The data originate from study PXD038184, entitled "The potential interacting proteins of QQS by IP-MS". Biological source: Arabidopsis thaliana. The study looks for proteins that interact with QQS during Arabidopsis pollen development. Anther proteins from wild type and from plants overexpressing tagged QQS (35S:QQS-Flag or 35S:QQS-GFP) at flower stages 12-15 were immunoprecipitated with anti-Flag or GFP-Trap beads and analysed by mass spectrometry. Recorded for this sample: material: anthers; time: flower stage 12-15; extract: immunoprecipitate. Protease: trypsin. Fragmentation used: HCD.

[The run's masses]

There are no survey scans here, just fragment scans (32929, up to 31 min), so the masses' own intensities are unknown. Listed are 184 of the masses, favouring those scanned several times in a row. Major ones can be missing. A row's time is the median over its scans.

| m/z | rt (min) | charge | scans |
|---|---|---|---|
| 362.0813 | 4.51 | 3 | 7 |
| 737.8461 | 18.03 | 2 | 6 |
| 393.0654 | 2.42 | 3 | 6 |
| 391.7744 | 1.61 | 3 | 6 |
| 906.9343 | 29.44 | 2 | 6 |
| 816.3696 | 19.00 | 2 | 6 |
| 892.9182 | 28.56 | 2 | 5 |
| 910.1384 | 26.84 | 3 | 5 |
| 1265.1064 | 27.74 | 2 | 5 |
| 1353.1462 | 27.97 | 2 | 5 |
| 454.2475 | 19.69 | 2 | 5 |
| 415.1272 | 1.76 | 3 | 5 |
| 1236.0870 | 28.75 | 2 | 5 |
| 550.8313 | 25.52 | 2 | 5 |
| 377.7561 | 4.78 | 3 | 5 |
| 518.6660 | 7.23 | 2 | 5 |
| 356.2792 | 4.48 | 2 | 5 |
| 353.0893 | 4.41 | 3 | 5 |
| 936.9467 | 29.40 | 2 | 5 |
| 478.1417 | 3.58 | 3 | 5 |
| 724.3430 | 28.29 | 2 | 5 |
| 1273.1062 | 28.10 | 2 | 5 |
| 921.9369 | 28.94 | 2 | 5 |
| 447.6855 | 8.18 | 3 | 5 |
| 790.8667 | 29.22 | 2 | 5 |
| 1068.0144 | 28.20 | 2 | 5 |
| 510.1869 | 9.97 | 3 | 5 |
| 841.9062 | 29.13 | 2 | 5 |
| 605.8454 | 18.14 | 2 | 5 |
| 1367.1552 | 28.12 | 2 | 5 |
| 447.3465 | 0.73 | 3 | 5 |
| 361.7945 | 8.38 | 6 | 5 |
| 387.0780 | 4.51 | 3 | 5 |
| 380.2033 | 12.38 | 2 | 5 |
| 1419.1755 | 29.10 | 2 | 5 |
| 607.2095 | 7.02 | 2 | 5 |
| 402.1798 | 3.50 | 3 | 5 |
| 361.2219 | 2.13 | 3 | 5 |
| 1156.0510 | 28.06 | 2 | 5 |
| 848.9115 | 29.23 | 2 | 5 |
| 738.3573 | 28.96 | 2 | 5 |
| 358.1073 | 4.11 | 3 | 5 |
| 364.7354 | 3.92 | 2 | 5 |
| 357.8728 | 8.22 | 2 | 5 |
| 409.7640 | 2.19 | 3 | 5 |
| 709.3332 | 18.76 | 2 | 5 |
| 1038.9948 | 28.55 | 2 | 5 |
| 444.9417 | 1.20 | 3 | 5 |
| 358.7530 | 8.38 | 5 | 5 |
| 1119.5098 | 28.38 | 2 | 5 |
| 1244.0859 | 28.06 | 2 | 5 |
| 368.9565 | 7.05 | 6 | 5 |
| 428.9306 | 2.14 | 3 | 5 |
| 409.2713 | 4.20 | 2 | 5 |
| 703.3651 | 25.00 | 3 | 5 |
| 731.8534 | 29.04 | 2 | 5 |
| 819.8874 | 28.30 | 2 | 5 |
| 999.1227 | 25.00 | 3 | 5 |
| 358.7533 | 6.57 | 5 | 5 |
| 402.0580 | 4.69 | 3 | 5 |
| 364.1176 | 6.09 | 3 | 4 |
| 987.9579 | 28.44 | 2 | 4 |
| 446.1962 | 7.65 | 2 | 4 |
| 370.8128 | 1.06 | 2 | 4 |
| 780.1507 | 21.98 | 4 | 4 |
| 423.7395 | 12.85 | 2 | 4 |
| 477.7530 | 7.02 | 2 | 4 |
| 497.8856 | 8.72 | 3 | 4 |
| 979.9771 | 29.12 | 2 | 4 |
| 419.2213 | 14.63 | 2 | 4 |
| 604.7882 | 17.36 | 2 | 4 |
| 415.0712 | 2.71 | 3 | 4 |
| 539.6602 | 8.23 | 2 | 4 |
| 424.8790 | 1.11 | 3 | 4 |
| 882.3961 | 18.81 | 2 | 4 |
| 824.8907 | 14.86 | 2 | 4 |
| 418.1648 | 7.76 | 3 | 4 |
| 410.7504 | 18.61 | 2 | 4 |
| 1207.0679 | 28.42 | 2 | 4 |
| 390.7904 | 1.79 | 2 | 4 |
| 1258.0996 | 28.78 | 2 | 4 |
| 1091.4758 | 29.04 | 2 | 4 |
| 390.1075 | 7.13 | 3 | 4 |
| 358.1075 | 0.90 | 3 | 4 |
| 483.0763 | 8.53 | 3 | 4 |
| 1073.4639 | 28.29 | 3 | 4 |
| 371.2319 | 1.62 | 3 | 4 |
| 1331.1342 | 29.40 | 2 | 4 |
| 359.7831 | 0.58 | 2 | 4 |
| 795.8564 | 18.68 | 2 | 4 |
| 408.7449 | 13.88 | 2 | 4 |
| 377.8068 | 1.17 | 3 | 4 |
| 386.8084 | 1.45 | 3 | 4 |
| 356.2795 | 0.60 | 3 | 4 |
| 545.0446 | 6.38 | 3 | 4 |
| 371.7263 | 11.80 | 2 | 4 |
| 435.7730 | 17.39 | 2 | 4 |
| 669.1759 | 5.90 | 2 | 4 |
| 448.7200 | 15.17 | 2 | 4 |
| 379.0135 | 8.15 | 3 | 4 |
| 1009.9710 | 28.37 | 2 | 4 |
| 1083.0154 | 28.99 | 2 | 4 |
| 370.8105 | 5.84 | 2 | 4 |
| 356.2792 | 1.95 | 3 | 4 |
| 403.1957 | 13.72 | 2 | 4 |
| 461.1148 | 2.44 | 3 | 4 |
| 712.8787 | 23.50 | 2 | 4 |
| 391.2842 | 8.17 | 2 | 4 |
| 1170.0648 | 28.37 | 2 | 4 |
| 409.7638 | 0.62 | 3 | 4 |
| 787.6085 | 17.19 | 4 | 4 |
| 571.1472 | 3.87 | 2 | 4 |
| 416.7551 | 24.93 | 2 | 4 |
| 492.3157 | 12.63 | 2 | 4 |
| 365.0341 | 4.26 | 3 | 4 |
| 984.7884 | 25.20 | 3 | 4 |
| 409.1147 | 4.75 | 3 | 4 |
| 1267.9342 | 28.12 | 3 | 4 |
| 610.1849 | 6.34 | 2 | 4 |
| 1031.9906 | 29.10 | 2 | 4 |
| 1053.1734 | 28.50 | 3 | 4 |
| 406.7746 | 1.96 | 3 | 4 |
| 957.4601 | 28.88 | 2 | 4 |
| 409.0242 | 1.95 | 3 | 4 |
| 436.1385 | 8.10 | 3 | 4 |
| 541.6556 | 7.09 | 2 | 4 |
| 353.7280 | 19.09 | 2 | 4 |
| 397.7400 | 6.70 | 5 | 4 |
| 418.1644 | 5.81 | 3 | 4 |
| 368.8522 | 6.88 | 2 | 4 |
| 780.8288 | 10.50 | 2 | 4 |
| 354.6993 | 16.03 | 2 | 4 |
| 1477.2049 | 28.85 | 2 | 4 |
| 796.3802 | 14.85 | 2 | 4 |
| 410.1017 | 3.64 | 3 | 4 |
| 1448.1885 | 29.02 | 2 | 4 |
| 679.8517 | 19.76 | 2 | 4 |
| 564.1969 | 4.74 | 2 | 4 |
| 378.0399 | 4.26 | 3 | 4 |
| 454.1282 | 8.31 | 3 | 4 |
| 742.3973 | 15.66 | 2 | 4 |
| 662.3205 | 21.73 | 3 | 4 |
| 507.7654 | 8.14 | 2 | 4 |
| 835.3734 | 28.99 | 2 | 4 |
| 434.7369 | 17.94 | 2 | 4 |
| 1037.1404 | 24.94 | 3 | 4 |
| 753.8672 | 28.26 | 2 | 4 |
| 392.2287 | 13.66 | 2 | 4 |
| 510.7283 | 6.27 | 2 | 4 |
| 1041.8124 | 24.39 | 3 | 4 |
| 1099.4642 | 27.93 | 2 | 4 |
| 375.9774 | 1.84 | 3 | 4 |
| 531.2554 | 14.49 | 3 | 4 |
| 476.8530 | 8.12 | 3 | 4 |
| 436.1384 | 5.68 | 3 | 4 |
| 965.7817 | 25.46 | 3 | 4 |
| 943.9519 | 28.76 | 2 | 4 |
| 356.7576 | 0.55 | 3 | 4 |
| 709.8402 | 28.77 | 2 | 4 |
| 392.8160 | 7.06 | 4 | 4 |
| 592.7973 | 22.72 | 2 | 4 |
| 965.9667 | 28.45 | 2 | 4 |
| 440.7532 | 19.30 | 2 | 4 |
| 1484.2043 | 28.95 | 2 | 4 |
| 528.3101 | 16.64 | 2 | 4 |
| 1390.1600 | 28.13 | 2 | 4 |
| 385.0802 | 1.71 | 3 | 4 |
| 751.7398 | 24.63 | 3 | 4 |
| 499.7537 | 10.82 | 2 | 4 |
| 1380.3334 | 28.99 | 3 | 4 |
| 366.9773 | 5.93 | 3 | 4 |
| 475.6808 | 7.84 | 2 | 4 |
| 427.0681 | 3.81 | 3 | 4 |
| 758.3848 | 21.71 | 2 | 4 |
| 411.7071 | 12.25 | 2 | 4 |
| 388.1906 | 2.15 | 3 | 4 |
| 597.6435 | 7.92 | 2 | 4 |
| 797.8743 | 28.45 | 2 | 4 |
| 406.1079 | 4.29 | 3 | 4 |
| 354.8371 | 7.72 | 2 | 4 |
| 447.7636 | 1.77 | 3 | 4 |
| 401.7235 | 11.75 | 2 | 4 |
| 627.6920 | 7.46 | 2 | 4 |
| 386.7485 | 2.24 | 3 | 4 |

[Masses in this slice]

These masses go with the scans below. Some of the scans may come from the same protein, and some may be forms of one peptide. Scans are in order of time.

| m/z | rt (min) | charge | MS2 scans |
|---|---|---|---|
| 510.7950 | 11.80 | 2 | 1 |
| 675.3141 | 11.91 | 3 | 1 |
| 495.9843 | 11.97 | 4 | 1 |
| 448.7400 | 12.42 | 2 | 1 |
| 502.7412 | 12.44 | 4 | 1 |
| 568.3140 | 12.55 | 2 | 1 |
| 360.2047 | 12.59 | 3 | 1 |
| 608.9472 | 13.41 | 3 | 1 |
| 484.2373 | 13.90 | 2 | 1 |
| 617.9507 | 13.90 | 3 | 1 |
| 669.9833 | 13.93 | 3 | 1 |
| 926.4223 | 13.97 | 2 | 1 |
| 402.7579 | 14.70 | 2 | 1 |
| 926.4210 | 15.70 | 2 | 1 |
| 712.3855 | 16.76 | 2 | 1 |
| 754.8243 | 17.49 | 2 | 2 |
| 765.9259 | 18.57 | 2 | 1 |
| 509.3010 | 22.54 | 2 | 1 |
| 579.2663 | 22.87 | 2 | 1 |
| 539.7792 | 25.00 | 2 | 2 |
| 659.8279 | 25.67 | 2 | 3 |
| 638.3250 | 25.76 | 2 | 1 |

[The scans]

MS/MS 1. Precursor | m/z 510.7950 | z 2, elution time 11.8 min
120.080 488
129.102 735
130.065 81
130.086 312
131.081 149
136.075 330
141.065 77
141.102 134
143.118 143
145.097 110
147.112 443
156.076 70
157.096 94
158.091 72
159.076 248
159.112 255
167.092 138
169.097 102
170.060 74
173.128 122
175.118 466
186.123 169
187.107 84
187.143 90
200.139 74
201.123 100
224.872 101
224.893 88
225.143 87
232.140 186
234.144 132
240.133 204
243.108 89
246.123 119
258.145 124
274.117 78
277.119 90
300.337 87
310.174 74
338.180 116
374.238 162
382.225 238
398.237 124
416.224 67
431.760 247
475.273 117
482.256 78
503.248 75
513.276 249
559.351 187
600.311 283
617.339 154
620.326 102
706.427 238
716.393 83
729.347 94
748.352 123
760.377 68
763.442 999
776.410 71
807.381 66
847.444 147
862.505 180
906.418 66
Identified fragments: 120.080 is Imm-F, 129.102 is y1-H2O+, 130.086 is y1-NH3+, 131.081 is a2+, 141.065 is b2-H2O+, 147.112 is y1+, 157.096 is internal VG, 159.076 is b2+, 159.112 is internal SV-CO, 169.097 is internal SV-H2O, 187.107 is internal SV, 240.133 is b3-H2O+, 258.145 is b3+, 374.238 is y4+, 382.225 is y7++, 431.760 is y8++, 475.273 is y9++, 559.351 is y5+, 706.427 is y6+, 763.442 is y7+, 862.505 is y8+
Assignment: ASVGFK[Carbamidomethyl]AGVK, strong, 90%
Protein: Ribulose bisphosphate carboxylase large chain (rbcL, O03042)

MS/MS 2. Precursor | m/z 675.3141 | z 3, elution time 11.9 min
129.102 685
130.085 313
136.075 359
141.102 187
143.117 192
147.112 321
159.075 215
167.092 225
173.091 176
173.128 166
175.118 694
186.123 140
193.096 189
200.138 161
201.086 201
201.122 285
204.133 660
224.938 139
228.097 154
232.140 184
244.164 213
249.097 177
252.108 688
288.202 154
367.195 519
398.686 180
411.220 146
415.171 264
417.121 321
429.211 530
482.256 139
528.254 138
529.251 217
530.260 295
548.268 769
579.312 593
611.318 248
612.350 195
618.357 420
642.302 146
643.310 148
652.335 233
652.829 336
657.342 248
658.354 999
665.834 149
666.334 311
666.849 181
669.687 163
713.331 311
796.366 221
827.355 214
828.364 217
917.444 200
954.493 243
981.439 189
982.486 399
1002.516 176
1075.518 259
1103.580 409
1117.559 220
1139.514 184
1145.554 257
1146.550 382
Identified fragments: 136.075 is Imm-Y, 175.118 is y1+, 200.138 is y3-NH3++, 252.108 is b2+, 398.686 is b7-H2O++, 415.171 is b3+, 528.254 is b4+, 642.302 is b5+, 713.331 is b6+, 796.366 is b7-H2O+, 917.444 is y7-CH4SO+, 981.439 is y7+, 1075.518 is y9-CH4SO+, 1139.514 is y9+, 1146.550 is y10-CH4SO+
Assignment: GH[Carbamidomethyl]YLNATAGTC[Carbamidomethyl]EEM[Oxidation]IKR, very weak, 25%; [Carbamidomethyl]-GHYLNATAGTC[Carbamidomethyl]EEM[Oxidation]IKR, very weak, 25%; [Carbamidomethyl]-GHYLNATAGTC[Carbamidomethyl]EEM[Oxidation]LKR, very weak, 25%
Protein: Ribulose bisphosphate carboxylase large chain (rbcL, O03042) (or a close relative), if the peptide is right

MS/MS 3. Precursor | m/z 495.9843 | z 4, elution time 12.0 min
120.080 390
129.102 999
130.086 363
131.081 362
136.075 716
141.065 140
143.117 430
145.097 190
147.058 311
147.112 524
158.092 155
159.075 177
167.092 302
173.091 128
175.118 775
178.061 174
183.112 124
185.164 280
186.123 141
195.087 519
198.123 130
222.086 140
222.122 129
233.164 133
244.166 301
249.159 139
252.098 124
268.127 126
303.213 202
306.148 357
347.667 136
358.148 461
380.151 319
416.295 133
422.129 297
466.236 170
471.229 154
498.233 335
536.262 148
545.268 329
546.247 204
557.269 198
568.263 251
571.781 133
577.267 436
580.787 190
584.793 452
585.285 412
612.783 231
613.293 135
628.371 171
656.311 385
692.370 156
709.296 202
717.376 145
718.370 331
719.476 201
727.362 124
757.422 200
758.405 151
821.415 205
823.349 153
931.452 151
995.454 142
Identified fragments: 136.075 is Imm-Y, 158.092 is y1-NH3+, 167.092 is a2+, 175.118 is y1+, 195.087 is b2+, 303.213 is y2+, 358.148 is b3+, 416.295 is y3+, 466.236 is y7-CH4SO++, 471.229 is b4+, 498.233 is y7++, 545.268 is y9-CH4SO++, 568.263 is y9-H2O++, 577.267 is y9++, 580.787 is y10-CH4SO++, 612.783 is y10++, 628.371 is y5-CH4SO+, 656.311 is b6+, 692.370 is y5+, 821.415 is y6+, 995.454 is y7+
Assignment: GHYLNATAGTC[Propionamide]EEM[Oxidation]IKR, weak, 45%; GHYLNATAGTC[Propionamide]EEM[Oxidation]LKR, weak, 45%
Protein: Ribulose bisphosphate carboxylase large chain (rbcL, O03042) (or a close relative)

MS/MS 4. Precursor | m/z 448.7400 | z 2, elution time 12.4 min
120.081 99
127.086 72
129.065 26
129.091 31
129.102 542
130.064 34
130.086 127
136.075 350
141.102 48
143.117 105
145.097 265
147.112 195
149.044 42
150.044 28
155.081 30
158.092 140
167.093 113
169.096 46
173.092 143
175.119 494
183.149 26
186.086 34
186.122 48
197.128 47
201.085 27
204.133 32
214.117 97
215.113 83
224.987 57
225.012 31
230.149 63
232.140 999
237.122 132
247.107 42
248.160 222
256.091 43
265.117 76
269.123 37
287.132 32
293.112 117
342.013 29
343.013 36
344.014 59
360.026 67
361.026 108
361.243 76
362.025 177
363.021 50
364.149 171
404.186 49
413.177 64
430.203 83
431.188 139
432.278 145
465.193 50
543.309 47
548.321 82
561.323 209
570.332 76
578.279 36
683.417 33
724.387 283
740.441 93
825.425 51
Identified fragments: 129.102 is y1-H2O+, 130.086 is y1-NH3+, 136.075 is Imm-Y, 145.097 is a2+, 147.112 is y1+, 155.081 is b2-H2O+, 173.092 is b2+, 230.149 is y2-H2O+, 248.160 is y2+, 361.243 is y3+, 364.149 is internal YEA, 432.278 is y4+, 465.193 is b4+, 543.309 is y5-H2O+, 561.323 is y5+, 724.387 is y6+, 825.425 is y7+
Assignment: ATYEAITK, very strong, 99%
Protein: Aconitate hydratase 1 (ACO1, Q42560)

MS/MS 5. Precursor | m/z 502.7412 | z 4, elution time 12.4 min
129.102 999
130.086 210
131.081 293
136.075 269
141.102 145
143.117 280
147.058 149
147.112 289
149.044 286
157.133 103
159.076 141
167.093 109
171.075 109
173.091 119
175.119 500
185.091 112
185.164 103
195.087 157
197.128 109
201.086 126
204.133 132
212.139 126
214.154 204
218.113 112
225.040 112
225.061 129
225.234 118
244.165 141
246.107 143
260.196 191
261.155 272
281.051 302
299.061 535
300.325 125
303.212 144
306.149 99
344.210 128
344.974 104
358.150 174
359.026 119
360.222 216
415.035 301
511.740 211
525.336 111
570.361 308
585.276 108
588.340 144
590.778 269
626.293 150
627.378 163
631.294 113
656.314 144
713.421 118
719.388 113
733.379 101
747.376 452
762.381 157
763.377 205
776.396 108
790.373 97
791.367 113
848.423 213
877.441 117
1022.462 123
Identified fragments: 136.075 is Imm-Y, 167.093 is a2+, 175.119 is y1+, 195.087 is b2+, 303.212 is y2+, 358.150 is b3+, 511.740 is y7++, 585.276 is b5+, 590.778 is y9++, 626.293 is y10++, 656.314 is b6+
Assignment: GHYLNATAGTC[Carbamidomethyl]E[Carbamidomethyl]EMIKR, very weak, 20%; GHYLNATAGTC[Carbamidomethyl]E[Carbamidomethyl]EMLKR, very weak, 20%; GHYLNATAGTC[Carbamidomethyl]EE[Carbamidomethyl]MIKR, very weak, 20%; GHYLNATAGTC[Carbamidomethyl]EEM[Carbamidomethyl]IKR, very weak, 10%
Protein: Ribulose bisphosphate carboxylase large chain (rbcL, O03042) (or a close relative), if the peptide is right

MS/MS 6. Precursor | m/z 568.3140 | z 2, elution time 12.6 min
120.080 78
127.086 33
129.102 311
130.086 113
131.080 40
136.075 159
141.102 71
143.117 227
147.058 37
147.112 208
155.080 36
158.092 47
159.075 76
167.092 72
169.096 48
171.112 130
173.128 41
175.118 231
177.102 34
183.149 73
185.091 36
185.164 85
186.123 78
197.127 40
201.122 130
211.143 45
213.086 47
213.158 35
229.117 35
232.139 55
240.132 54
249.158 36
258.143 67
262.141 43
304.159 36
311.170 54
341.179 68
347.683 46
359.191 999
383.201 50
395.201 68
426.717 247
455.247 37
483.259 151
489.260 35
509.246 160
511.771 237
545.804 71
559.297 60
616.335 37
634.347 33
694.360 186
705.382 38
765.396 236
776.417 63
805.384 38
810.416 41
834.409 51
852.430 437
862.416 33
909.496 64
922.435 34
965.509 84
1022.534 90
Identified fragments: 131.080 is internal SA-CO, 136.075 is Imm-Y, 143.117 is a2+, 158.092 is y1-NH3+, 159.075 is internal SA, 171.112 is b2+, 173.128 is internal LS-CO, 175.118 is y1+, 201.122 is internal LS, 232.139 is y2+, 240.132 is internal GLS-H2O, 258.143 is internal GLS, 347.683 is y5++, 383.201 is y6++, 395.201 is y3+, 426.717 is y7++, 483.259 is y8++, 509.246 is y4+, 511.771 is y9++, 694.360 is y5+, 765.396 is y6+, 852.430 is y7+, 965.509 is y8+, 1022.534 is y9+
Assignment: LGLSAK[Carbamidomethyl]NYGR, strong, 90%
Protein: Ribulose bisphosphate carboxylase large chain (rbcL, O03042)

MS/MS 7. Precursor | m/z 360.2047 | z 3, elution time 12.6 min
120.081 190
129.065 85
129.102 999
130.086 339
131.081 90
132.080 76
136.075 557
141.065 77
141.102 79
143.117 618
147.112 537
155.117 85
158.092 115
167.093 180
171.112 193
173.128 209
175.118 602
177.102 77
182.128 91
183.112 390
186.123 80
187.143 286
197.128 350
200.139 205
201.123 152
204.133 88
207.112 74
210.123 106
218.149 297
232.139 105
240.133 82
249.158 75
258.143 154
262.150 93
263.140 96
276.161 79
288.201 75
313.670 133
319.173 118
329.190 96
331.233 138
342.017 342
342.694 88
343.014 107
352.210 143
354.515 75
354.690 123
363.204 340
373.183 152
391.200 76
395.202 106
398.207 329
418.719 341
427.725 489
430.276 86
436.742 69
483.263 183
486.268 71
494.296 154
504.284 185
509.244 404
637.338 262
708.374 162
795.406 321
Compared with scan 6, the neutral mass is about 57.02 Da lighter. Recurring here: that scan's b2+, y1+, y2+, y3+ and y4+. Shifted by that mass, divided by the ion's charge: scan 6's y5+ to 637.338, y5++ to 319.173, y6+ to 708.374, y6++ to 354.690, y7+ to 795.406.
Identified fragments: 136.075 is Imm-Y, 143.117 is a2+, 158.092 is y1-NH3+, 171.112 is b2+, 175.118 is y1+, 232.139 is y2+, 240.133 is internal GLS-H2O, 258.143 is internal GLS, 319.173 is y5++, 354.690 is y6++, 395.202 is y3+, 398.207 is y7++, 483.263 is y9++, 509.244 is y4+, 637.338 is y5+, 708.374 is y6+, 795.406 is y7+
Assignment: LGLSAKNYGR, very strong, 99%
Protein: Ribulose bisphosphate carboxylase large chain (rbcL, O03042)

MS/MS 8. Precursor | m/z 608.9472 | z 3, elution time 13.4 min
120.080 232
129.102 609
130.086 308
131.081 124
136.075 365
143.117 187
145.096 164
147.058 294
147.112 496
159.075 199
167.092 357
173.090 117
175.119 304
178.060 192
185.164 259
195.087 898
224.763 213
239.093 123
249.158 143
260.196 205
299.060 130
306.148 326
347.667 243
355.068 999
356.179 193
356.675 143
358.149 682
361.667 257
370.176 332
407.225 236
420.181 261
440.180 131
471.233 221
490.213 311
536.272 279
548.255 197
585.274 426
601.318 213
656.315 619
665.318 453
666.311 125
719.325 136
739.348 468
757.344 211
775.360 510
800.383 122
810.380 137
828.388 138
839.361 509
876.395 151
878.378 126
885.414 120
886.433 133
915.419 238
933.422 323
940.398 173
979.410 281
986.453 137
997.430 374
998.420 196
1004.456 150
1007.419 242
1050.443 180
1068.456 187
Identified fragments: 129.102 is y1-H2O+, 130.086 is y1-NH3+, 131.081 is internal GT-CO, 136.075 is Imm-Y, 145.096 is internal AT-CO, 147.112 is y1+, 159.075 is internal GT, 167.092 is a2+, 173.090 is internal AT, 195.087 is b2+, 260.196 is y2+, 358.149 is b3+, 370.176 is b7-H2O++, 407.225 is y3+, 420.181 is y6++, 471.233 is b4+, 490.213 is y8-H2O++, 536.272 is y4+, 585.274 is b5+, 601.318 is y5-CH4SO+, 656.315 is b6+, 665.318 is y5+, 739.348 is b7-H2O+, 757.344 is b7+, 775.360 is y6-CH4SO+, 810.380 is b8-H2O+, 828.388 is b8+, 839.361 is y6+, 885.414 is b9+, 940.398 is y7+, 979.410 is y8-H2O+, 986.453 is b10+, 997.430 is y8+, 1050.443 is y9-H2O+, 1068.456 is y9+
Assignment: GHYLNATAGTC[Propionamide]EEM[Oxidation]IK, weak, 45%; GHYLNATAGTC[Propionamide]EEM[Oxidation]LK, weak, 45%
Protein: Ribulose bisphosphate carboxylase large chain (rbcL, O03042) (or a close relative)

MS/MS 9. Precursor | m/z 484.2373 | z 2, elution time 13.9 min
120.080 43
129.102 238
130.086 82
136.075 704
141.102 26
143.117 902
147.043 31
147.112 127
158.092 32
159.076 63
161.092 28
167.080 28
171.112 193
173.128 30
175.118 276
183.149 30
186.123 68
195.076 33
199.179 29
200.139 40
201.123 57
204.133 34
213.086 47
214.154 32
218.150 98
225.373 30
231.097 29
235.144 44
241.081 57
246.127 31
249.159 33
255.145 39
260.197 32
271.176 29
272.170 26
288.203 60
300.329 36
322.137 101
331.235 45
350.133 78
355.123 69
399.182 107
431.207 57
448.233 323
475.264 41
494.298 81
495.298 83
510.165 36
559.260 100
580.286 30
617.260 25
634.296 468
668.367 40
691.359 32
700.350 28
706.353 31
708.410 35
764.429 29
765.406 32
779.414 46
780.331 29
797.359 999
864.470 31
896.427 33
Identified fragments: 136.075 is Imm-Y, 143.117 is a2+, 158.092 is y1-NH3+, 171.112 is b2+, 175.118 is y1+, 271.176 is y2-NH3+, 288.203 is y2+, 322.137 is internal YE[Carbamidomethyl]-CO, 350.133 is internal YE[Carbamidomethyl], 399.182 is y5++, 431.207 is y3-NH3+, 448.233 is y3+, 510.165 is internal YE[Carbamidomethyl]C[Carbamidomethyl], 634.296 is y4+, 780.331 is y5-NH3+, 797.359 is y5+, 896.427 is y6+
Assignment: AVYE[Carbamidomethyl]C[Carbamidomethyl]LR, strong, 90%
Protein: Ribulose bisphosphate carboxylase large chain (rbcL, O03042) (or a close relative)

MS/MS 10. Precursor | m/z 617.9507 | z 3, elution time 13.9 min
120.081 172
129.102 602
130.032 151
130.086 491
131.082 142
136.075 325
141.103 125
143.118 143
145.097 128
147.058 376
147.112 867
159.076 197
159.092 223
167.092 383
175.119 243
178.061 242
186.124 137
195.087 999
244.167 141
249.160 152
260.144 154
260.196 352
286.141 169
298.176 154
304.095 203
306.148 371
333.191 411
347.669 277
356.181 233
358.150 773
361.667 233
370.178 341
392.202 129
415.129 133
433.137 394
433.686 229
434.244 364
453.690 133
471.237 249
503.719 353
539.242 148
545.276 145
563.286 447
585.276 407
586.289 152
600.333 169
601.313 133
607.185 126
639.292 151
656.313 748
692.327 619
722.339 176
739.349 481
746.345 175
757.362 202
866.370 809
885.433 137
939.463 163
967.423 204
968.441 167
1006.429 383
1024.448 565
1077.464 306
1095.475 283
Identified fragments: 129.102 is y1-H2O+, 130.086 is y1-NH3+, 131.082 is internal GT-CO, 136.075 is Imm-Y, 147.112 is y1+, 159.076 is internal GT, 167.092 is a2+, 195.087 is b2+, 260.196 is y2+, 358.150 is b3+, 370.178 is b7-H2O++, 433.686 is y6++, 471.237 is b4+, 503.719 is y8-H2O++, 539.242 is y9-H2O++, 585.276 is b5+, 607.185 is internal C[Carbamidomethyl]E[Carbamidomethyl]EM, 639.292 is b6-NH3+, 656.313 is b6+, 739.349 is b7-H2O+, 757.362 is b7+, 866.370 is y6+, 967.423 is y7+, 968.441 is b10-H2O+, 1006.429 is y8-H2O+, 1024.448 is y8+, 1077.464 is y9-H2O+, 1095.475 is y9+
Assignment: GHYLNATAGTC[Carbamidomethyl]E[Carbamidomethyl]EMIK, very weak, 25%; GHYLNATAGTC[Carbamidomethyl]E[Carbamidomethyl]EMLK, very weak, 25%; GHYLNATAGTC[Carbamidomethyl]EE[Carbamidomethyl]MIK, very weak, 25%
Protein: Ribulose bisphosphate carboxylase large chain (rbcL, O03042) (or a close relative), if the peptide is right

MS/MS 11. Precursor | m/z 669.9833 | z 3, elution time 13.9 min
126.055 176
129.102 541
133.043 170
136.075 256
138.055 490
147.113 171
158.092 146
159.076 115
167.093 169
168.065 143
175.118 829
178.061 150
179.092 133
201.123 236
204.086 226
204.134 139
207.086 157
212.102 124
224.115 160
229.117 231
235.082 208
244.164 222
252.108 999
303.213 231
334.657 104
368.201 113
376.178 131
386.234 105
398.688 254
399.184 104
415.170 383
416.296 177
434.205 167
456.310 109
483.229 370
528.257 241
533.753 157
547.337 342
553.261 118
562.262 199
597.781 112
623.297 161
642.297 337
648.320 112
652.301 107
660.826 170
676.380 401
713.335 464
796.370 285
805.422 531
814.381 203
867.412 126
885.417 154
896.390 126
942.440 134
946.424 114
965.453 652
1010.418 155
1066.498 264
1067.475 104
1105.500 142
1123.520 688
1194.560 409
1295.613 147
Identified fragments: 133.043 is Imm-C(cam), 136.075 is Imm-Y, 158.092 is y1-NH3+, 159.076 is internal GT, 175.118 is y1+, 224.115 is a2+, 252.108 is b2+, 303.213 is y2+, 398.688 is b7-H2O++, 399.184 is b7-NH3++, 415.170 is b3+, 416.296 is y3+, 434.205 is b8-H2O++, 483.229 is y7++, 528.257 is b4+, 533.753 is y8++, 547.337 is y4+, 553.261 is y9-H2O++, 562.262 is y9++, 597.781 is y10++, 642.297 is b5+, 676.380 is y5+, 713.335 is b6+, 796.370 is b7-H2O+, 805.422 is y6+, 814.381 is b7+, 867.412 is b8-H2O+, 885.417 is b8+, 942.440 is b9+, 965.453 is y7+, 1066.498 is y8+, 1105.500 is y9-H2O+, 1123.520 is y9+, 1194.560 is y10+, 1295.613 is y11+
Assignment: [Carbamidomethyl]-GHYLNATAGTC[Carbamidomethyl]EEMIKR, very weak, 30%; [Carbamidomethyl]-GHYLNATAGTC[Carbamidomethyl]EEMLKR, very weak, 30%; GH[Carbamidomethyl]YLNATAGTC[Carbamidomethyl]EEMIKR, very weak, 10%
Protein: Ribulose bisphosphate carboxylase large chain (rbcL, O03042) (or a close relative), if the peptide is right

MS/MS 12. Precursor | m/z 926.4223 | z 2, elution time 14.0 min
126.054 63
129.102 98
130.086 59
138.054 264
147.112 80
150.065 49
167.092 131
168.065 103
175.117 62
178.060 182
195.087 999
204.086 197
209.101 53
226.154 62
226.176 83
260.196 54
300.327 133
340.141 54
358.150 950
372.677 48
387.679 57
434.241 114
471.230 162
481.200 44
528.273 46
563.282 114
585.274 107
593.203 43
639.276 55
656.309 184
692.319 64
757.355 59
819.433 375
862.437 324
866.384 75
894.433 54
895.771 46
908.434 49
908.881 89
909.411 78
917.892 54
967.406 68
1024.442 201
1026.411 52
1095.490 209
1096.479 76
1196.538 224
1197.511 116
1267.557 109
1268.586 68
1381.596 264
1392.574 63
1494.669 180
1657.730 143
Identified fragments: 129.102 is y1-H2O+, 130.086 is y1-NH3+, 147.112 is y1+, 167.092 is a2+, 195.087 is b2+, 260.196 is y2+, 340.141 is b3-H2O+, 358.150 is b3+, 471.230 is b4+, 585.274 is b5+, 639.276 is b6-NH3+, 656.309 is b6+, 757.355 is b7+, 866.384 is y6+, 917.892 is precursor-NH3++, 967.406 is y7+, 1024.442 is y8+, 1095.490 is y9+, 1196.538 is y10+, 1267.557 is y11+, 1381.596 is y12+, 1494.669 is y13+, 1657.730 is y14+
Assignment: GHYLNATAGTC[Carbamidomethyl]E[Carbamidomethyl]EMIK, very weak, 25%; GHYLNATAGTC[Carbamidomethyl]E[Carbamidomethyl]EMLK, very weak, 25%; GHYLNATAGTC[Carbamidomethyl]EE[Carbamidomethyl]MIK, very weak, 25%; GHYLNATAGTC[Carbamidomethyl]EEM[Carbamidomethyl]IK, very weak, 5%
Protein: Ribulose bisphosphate carboxylase large chain (rbcL, O03042) (or a close relative), if the peptide is right

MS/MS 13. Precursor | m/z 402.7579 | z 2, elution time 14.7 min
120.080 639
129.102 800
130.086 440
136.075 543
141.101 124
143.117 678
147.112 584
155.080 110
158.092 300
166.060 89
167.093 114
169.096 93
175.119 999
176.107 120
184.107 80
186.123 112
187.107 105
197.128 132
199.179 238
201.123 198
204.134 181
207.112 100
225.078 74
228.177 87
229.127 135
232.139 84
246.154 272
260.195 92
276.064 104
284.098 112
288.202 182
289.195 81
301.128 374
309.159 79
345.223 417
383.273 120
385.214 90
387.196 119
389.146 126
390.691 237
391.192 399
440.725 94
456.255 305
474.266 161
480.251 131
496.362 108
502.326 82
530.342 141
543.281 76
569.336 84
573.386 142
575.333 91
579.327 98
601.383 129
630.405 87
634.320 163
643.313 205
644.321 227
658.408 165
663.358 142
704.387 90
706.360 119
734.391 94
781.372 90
Identified fragments: 120.080 is Imm-F, 129.102 is y1-H2O+, 130.086 is y1-NH3+, 147.112 is y1+, 186.123 is y2-H2O+, 187.107 is y2-NH3+, 204.134 is y2+, 383.273 is b3+, 530.342 is b4+, 573.386 is a5+, 601.383 is b5+, 630.405 is a6+, 658.408 is b6+
Assignment: RLIFAGK, strong, 85%; RLLAFGK, very weak, 5%
Protein: Ubiquitin-ribosomal protein eS31y fusion protein (RPS27AB, P59232) (or a close relative)

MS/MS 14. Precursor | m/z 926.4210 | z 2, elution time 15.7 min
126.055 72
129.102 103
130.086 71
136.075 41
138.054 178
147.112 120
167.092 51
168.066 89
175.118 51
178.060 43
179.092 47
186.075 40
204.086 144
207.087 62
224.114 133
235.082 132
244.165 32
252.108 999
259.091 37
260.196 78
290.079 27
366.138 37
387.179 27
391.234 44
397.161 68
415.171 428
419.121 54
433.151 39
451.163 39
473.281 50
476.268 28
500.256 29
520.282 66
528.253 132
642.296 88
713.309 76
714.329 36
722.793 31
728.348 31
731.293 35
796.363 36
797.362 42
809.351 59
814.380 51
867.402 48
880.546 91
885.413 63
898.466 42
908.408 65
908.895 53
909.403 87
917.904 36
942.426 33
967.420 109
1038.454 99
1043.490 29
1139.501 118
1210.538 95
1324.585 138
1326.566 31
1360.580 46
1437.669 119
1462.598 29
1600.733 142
Identified fragments: 129.102 is y1-H2O+, 130.086 is y1-NH3+, 136.075 is Imm-Y, 147.112 is y1+, 224.114 is a2+, 252.108 is b2+, 259.091 is internal EE, 260.196 is y2+, 290.079 is internal C[Carbamidomethyl]E, 387.179 is a3+, 391.234 is y3+, 397.161 is b3-H2O+, 415.171 is b3+, 419.121 is internal C[Carbamidomethyl]EE, 500.256 is a4+, 520.282 is y4+, 528.253 is b4+, 642.296 is b5+, 722.793 is b13-NH3++, 796.363 is b7-H2O+, 797.362 is b7-NH3+, 809.351 is y6+, 814.380 is b7+, 867.402 is b8-H2O+, 885.413 is b8+, 917.904 is precursor-NH3++, 967.420 is y8+, 1038.454 is y9+, 1043.490 is b10+, 1139.501 is y10+, 1210.538 is y11+, 1324.585 is y12+, 1437.669 is y13+, 1600.733 is y14+
Assignment: GH[Carbamidomethyl]YLNATAGTC[Carbamidomethyl]EEMIK, very weak, 30%; [Carbamidomethyl]-GHYLNATAGTC[Carbamidomethyl]EEMIK, very weak, 20%; [Carbamidomethyl]-GHYLNATAGTC[Carbamidomethyl]EEMLK, very weak, 20%
Protein: Ribulose bisphosphate carboxylase large chain (rbcL, O03042) (or a close relative), if the peptide is right

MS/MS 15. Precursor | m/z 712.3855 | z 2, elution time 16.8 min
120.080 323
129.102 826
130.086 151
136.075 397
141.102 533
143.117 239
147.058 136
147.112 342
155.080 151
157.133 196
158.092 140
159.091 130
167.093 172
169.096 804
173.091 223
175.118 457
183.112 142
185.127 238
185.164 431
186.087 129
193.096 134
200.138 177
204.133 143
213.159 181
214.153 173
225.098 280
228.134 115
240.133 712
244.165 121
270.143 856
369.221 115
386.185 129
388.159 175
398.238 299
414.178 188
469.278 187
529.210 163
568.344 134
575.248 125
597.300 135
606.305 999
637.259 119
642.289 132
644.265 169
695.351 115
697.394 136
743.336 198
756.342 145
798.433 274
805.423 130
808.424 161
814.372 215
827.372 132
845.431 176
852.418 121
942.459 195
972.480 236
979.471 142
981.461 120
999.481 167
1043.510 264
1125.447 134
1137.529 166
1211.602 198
Identified fragments: 155.080 is y2-H2O+, 173.091 is y2+, 185.164 is a2+, 213.159 is b2+, 240.133 is internal PAA, 270.143 is y3+, 398.238 is y4+, 414.178 is internal PAAC[Propionamide], 469.278 is y5+, 568.344 is y6+, 597.300 is y12-H2O++, 606.305 is y12++, 644.265 is internal PAAC[Propionamide]TE, 798.433 is y8+, 972.480 is y9+, 1043.510 is y10+, 1211.602 is y12+
Assignment: LVPAAC[Propionamide]TEVAKPGP, moderate, 75%
Protein: Exopolygalacturonase clone GBGA483 (At3g07850, P49063), if the peptide is right

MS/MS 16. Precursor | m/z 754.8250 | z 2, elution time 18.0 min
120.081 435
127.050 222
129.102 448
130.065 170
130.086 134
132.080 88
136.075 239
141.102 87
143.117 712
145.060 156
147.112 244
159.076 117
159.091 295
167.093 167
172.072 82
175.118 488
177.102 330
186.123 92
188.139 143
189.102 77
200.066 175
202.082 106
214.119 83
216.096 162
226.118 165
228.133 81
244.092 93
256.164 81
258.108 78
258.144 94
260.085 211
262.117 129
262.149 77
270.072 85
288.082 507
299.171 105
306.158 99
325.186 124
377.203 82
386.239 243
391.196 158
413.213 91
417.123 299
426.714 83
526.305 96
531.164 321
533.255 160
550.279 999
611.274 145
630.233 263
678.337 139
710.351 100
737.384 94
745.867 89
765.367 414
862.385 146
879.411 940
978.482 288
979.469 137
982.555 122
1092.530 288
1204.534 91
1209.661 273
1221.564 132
Identified fragments: 120.081 is Imm-F, 145.060 is a1+, 175.118 is y1+, 186.123 is internal NV-CO, 202.082 is internal NS, 214.119 is internal NV, 216.096 is internal SQ, 226.118 is internal QP, 244.092 is internal EN, 260.085 is a2+, 270.072 is b2-H2O+, 288.082 is b2+, 306.158 is y2+, 417.123 is b3+, 531.164 is b4+, 533.255 is y4-NH3+, 550.279 is y4+, 630.233 is b5+, 678.337 is y5+, 765.367 is y6+, 862.385 is y7-NH3+, 879.411 is y7+, 978.482 is y8+, 1092.530 is y9+, 1204.534 is y10-NH3+, 1221.564 is y10+
Assignment: [Carbamidomethyl]-DDENVNSQPFMR, weak, 50%; DD[Carbamidomethyl]ENVNSQPFMR, very weak, 15%; D[Carbamidomethyl]DENVNSQPFMR, very weak, 10%
Protein: Ribulose bisphosphate carboxylase large chain (rbcL, O03042) (or a close relative), if the peptide is right

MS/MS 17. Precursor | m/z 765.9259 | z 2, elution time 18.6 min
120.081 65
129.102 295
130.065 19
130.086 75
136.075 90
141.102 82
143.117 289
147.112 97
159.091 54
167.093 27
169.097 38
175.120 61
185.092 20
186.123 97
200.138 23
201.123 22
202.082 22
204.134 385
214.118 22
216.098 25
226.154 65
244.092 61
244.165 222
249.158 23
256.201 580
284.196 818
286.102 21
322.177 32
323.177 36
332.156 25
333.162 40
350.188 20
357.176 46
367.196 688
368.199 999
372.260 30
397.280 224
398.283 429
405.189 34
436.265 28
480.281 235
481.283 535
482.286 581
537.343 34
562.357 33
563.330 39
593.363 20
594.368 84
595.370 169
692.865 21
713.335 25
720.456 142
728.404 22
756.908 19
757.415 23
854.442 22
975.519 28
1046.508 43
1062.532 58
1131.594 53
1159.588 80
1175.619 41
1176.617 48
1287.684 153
Identified fragments: nothing assigned
Assignment: unidentified

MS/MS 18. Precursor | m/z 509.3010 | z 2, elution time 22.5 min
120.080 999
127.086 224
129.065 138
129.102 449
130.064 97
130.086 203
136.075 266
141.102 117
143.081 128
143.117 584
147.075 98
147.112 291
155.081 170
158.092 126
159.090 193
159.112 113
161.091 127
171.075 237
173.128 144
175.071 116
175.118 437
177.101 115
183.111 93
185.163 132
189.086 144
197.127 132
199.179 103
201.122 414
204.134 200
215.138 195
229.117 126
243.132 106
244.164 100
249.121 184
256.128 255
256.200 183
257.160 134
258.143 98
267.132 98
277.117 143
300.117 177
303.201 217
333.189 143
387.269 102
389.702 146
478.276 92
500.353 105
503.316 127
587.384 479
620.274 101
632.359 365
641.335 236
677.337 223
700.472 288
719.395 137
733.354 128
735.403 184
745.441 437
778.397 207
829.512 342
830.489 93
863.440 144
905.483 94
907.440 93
Identified fragments: 158.092 is y1-NH3+, 161.091 is a2+, 171.075 is b2-H2O+, 175.118 is y1+, 189.086 is b2+, 300.117 is b3-H2O+, 387.269 is y3+, 500.353 is y4+, 587.384 is y5+, 700.472 is y6+, 829.512 is y7+
Assignment: STELSLVIR, very strong, 99%
Protein: Exosome complex component RRP41 homolog (RRP41, Q9SP08)

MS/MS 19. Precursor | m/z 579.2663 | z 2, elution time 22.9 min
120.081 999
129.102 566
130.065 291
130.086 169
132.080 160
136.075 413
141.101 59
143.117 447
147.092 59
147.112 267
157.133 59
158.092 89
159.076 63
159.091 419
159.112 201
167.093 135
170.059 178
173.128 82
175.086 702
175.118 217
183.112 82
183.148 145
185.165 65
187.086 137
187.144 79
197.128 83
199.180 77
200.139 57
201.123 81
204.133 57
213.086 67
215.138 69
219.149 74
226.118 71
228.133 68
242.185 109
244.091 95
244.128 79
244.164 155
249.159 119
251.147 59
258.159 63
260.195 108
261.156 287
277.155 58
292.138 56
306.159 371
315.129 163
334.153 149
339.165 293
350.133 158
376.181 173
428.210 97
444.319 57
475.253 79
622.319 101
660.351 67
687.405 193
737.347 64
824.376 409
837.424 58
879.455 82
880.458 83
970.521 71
Identified fragments: 120.081 is Imm-F, 129.102 is y1-H2O+, 130.086 is y1-NH3+, 147.112 is y1+, 159.091 is Imm-W, 244.128 is y2-NH3+, 261.156 is y2+, 306.159 is a2+, 334.153 is b2+, 350.133 is internal SDF, 376.181 is y3+, 475.253 is y4+, 622.319 is y5+, 737.347 is y6+, 824.376 is y7+
Assignment: FWSDFVDNK, very strong, 99%
Protein: glutathione transferase (AXX17_At1g52780, A0A178WND3)

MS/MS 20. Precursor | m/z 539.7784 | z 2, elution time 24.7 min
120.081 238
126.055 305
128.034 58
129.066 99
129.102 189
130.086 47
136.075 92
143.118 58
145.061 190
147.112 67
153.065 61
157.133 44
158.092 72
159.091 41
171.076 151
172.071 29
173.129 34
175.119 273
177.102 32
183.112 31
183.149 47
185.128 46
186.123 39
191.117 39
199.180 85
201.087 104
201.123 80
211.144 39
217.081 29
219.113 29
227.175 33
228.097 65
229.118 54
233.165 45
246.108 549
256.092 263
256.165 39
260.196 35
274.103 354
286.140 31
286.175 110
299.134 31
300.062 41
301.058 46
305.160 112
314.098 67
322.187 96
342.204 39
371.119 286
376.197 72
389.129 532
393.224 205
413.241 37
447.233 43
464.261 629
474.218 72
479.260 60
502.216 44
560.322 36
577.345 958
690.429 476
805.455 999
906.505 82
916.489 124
Identified fragments: 120.081 is Imm-F, 145.061 is a1+, 157.133 is internal LA-CO, 158.092 is y1-NH3+, 175.119 is y1+, 185.128 is internal LA, 191.117 is internal AF-CO, 199.180 is internal IL-CO, 201.123 is internal DI-CO, 217.081 is internal TD, 219.113 is internal AF, 227.175 is internal IL, 229.118 is internal DI, 246.108 is a2+, 256.092 is b2-H2O+, 256.165 is internal LAA, 274.103 is b2+, 305.160 is y2-NH3+, 322.187 is y2+, 342.204 is internal DIL, 371.119 is b3-H2O+, 376.197 is y3-NH3+, 389.129 is b3+, 393.224 is y3+, 413.241 is internal DILA, 447.233 is y4-NH3+, 464.261 is y4+, 474.218 is a4+, 502.216 is b4+, 560.322 is y5-NH3+, 577.345 is y5+, 690.429 is y6+, 805.455 is y7+, 906.505 is y8+
Assignment: [Carbamidomethyl]-DTDILAAFR, moderate, 70%; D[Carbamidomethyl]TDILAAFR, very weak, 20%
Protein: Ribulose bisphosphate carboxylase large chain (rbcL, O03042)

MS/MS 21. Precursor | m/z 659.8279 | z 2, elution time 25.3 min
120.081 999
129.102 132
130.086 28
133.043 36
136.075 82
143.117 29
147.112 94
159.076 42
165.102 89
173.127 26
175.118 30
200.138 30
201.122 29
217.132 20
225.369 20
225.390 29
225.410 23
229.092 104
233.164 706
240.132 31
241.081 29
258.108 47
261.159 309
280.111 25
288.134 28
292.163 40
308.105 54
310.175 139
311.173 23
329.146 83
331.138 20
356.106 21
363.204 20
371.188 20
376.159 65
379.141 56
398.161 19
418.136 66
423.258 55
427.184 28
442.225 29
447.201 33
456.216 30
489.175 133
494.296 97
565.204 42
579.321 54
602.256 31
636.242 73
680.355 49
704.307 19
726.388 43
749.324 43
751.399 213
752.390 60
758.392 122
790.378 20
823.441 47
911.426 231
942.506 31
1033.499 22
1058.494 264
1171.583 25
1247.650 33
Identified fragments: 120.081 is Imm-F, 129.102 is y1-H2O+, 130.086 is y1-NH3+, 133.043 is Imm-C(cam), 136.075 is Imm-Y, 147.112 is y1+, 233.164 is a2+, 258.108 is internal AE[Carbamidomethyl], 261.159 is b2+, 280.111 is internal FC[Carbamidomethyl]-CO, 292.163 is y2-H2O+, 308.105 is internal FC[Carbamidomethyl], 310.175 is y2+, 329.146 is internal AE[Carbamidomethyl]A, 379.141 is internal FC[Carbamidomethyl]A, 418.136 is internal C[Carbamidomethyl]AE[Carbamidomethyl], 423.258 is y3+, 442.225 is internal AE[Carbamidomethyl]AI, 456.216 is y7++, 489.175 is internal C[Carbamidomethyl]AE[Carbamidomethyl]A, 494.296 is y4+, 565.204 is internal FC[Carbamidomethyl]AE[Carbamidomethyl], 680.355 is y5+, 751.399 is y6+, 911.426 is y7+, 1058.494 is y8+, 1171.583 is y9+
Assignment: FLFC[Carbamidomethyl]AE[Carbamidomethyl]AIYK, strong, 90%
Protein: Ribulose bisphosphate carboxylase large chain (rbcL, O03042)

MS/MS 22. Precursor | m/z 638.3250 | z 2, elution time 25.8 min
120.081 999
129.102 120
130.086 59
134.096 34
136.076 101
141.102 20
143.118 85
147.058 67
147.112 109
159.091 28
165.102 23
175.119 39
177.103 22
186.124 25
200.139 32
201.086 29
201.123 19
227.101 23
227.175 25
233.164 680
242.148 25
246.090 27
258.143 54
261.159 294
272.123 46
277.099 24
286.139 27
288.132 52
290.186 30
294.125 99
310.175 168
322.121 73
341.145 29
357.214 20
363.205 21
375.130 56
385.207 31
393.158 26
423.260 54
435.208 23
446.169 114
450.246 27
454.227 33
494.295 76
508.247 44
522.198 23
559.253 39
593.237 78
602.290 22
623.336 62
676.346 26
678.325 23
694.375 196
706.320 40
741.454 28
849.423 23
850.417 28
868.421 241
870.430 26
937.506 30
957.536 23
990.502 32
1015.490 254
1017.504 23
Relative to scan 21, this peptide measures about 43.01 Da lighter. Recurring here: that scan's b2+, y1+, y2+, y3+ and y4+. Moved by the same mass: scan 21's y7+ to 868.421, y8+ to 1015.490.
Identified fragments: 120.081 is Imm-F, 129.102 is y1-H2O+, 130.086 is y1-NH3+, 136.076 is Imm-Y, 147.112 is y1+, 201.086 is internal AE, 233.164 is a2+, 246.090 is internal C[Propionamide]A, 261.159 is b2+, 272.123 is internal AEA, 294.125 is internal FC[Propionamide]-CO, 310.175 is y2+, 322.121 is internal FC[Propionamide], 375.130 is internal C[Propionamide]AE, 385.207 is internal AEAI, 393.158 is internal FC[Propionamide]A, 423.260 is y3+, 435.208 is internal LFC[Propionamide], 446.169 is internal C[Propionamide]AEA, 494.295 is y4+, 508.247 is y8++, 522.198 is internal FC[Propionamide]AE, 623.336 is y5+, 694.375 is y6+, 850.417 is y7-H2O+, 868.421 is y7+, 1015.490 is y8+
Assignment: FLFC[Propionamide]AEAIYK, strong, 90%
Protein: Ribulose bisphosphate carboxylase large chain (rbcL, O03042)

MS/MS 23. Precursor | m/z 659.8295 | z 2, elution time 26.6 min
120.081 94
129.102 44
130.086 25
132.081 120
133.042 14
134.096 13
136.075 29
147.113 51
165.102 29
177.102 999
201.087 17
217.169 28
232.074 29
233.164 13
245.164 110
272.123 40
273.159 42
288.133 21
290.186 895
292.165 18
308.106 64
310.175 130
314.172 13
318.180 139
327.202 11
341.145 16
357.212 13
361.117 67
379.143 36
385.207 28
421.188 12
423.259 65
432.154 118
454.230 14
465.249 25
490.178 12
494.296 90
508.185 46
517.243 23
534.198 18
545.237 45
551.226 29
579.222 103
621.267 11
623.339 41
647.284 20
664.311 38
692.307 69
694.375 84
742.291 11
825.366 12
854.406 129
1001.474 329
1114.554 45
The same precursor as scan 21. A modification may sit on another residue here, which would move the fragments between the two sites. Recurring here: that scan's y1+, y2+, y3+ and y4+.
Identified fragments: 120.081 is Imm-F, 129.102 is y1-H2O+, 130.086 is y1-NH3+, 133.042 is Imm-C(cam), 136.075 is Imm-Y, 147.113 is y1+, 177.102 is a1+, 201.087 is internal AE, 232.074 is internal C[Carbamidomethyl]A, 272.123 is internal AEA, 290.186 is a2+, 292.165 is y2-H2O+, 308.106 is internal FC[Carbamidomethyl], 310.175 is y2+, 314.172 is internal EAI, 318.180 is b2+, 361.117 is internal C[Carbamidomethyl]AE, 379.143 is internal FC[Carbamidomethyl]A, 385.207 is internal AEAI, 421.188 is internal LFC[Carbamidomethyl], 423.259 is y3+, 432.154 is internal C[Carbamidomethyl]AEA, 465.249 is b3+, 494.296 is y4+, 508.185 is internal FC[Carbamidomethyl]AE, 623.339 is y5+, 694.375 is y6+, 825.366 is b6+, 854.406 is y7+, 1001.474 is y8+, 1114.554 is y9+
Assignment: [Carbamidomethyl]-FLFC[Carbamidomethyl]AEAIYK, strong, 85%
Protein: Ribulose bisphosphate carboxylase large chain (rbcL, O03042)

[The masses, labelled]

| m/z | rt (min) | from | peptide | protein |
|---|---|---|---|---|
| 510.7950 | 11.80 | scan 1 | ASVGFK[Carbamidomethyl]AGVK | rbcL |
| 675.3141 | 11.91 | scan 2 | GH[Carbamidomethyl]YLNATAGTC[Carbamidomethyl]EEM[Oxidation]IKR (only a guess) | rbcL (or a close relative), if the peptide is right |
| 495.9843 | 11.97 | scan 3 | GHYLNATAGTC[Propionamide]EEM[Oxidation]IKR (I or L uncertain) | rbcL (or a close relative) |
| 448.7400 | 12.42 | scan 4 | ATYEAITK | ACO1 |
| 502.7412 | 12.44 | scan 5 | GHYLNATAGTC[Carbamidomethyl]E[Carbamidomethyl]EMIKR (only a guess) | rbcL (or a close relative), if the peptide is right |
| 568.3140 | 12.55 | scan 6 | LGLSAK[Carbamidomethyl]NYGR | rbcL |
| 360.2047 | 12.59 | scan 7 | LGLSAKNYGR | rbcL |
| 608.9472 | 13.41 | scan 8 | GHYLNATAGTC[Propionamide]EEM[Oxidation]IK (I or L uncertain) | rbcL (or a close relative) |
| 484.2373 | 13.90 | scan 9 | AVYE[Carbamidomethyl]C[Carbamidomethyl]LR | rbcL (or a close relative) |
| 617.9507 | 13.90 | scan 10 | GHYLNATAGTC[Carbamidomethyl]E[Carbamidomethyl]EMIK (only a guess) | rbcL (or a close relative), if the peptide is right |
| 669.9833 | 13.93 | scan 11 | [Carbamidomethyl]-GHYLNATAGTC[Carbamidomethyl]EEMIKR (only a guess) | rbcL (or a close relative), if the peptide is right |
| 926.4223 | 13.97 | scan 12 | GHYLNATAGTC[Carbamidomethyl]E[Carbamidomethyl]EMIK (only a guess) | rbcL (or a close relative), if the peptide is right |
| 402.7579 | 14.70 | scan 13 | RLIFAGK | RPS27AB (or a close relative) |
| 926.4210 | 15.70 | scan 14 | GH[Carbamidomethyl]YLNATAGTC[Carbamidomethyl]EEMIK (only a guess) | rbcL (or a close relative), if the peptide is right |
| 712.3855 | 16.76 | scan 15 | LVPAAC[Propionamide]TEVAKPGP (uncertain) | At3g07850, if the peptide is right |
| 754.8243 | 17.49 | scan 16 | [Carbamidomethyl]-DDENVNSQPFMR (only a guess) | rbcL (or a close relative), if the peptide is right |
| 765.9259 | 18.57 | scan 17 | no label | - |
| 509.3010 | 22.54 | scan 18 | STELSLVIR | RRP41 |
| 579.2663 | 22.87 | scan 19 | FWSDFVDNK | glutathione transferase (A0A178WND3) |
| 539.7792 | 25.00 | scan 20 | [Carbamidomethyl]-DTDILAAFR (site uncertain) | rbcL |
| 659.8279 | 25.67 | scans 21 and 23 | FLFC[Carbamidomethyl]AE[Carbamidomethyl]AIYK | rbcL |
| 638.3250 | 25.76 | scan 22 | FLFC[Propionamide]AEAIYK | rbcL |

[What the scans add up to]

- Scans 1, 3, 6, 7, 8, 9, 20, 21, 22 and 23: 7 peptides of Ribulose bisphosphate carboxylase large chain (rbcL, O03042). These scans cover residues 9-18, 33-41, 178-194, 218-227 and 237-253 of its 479 residues. 3 of the peptides could also come from a close relative. Scans 2, 5, 10, 11, 12, 14 and 16 may belong here too.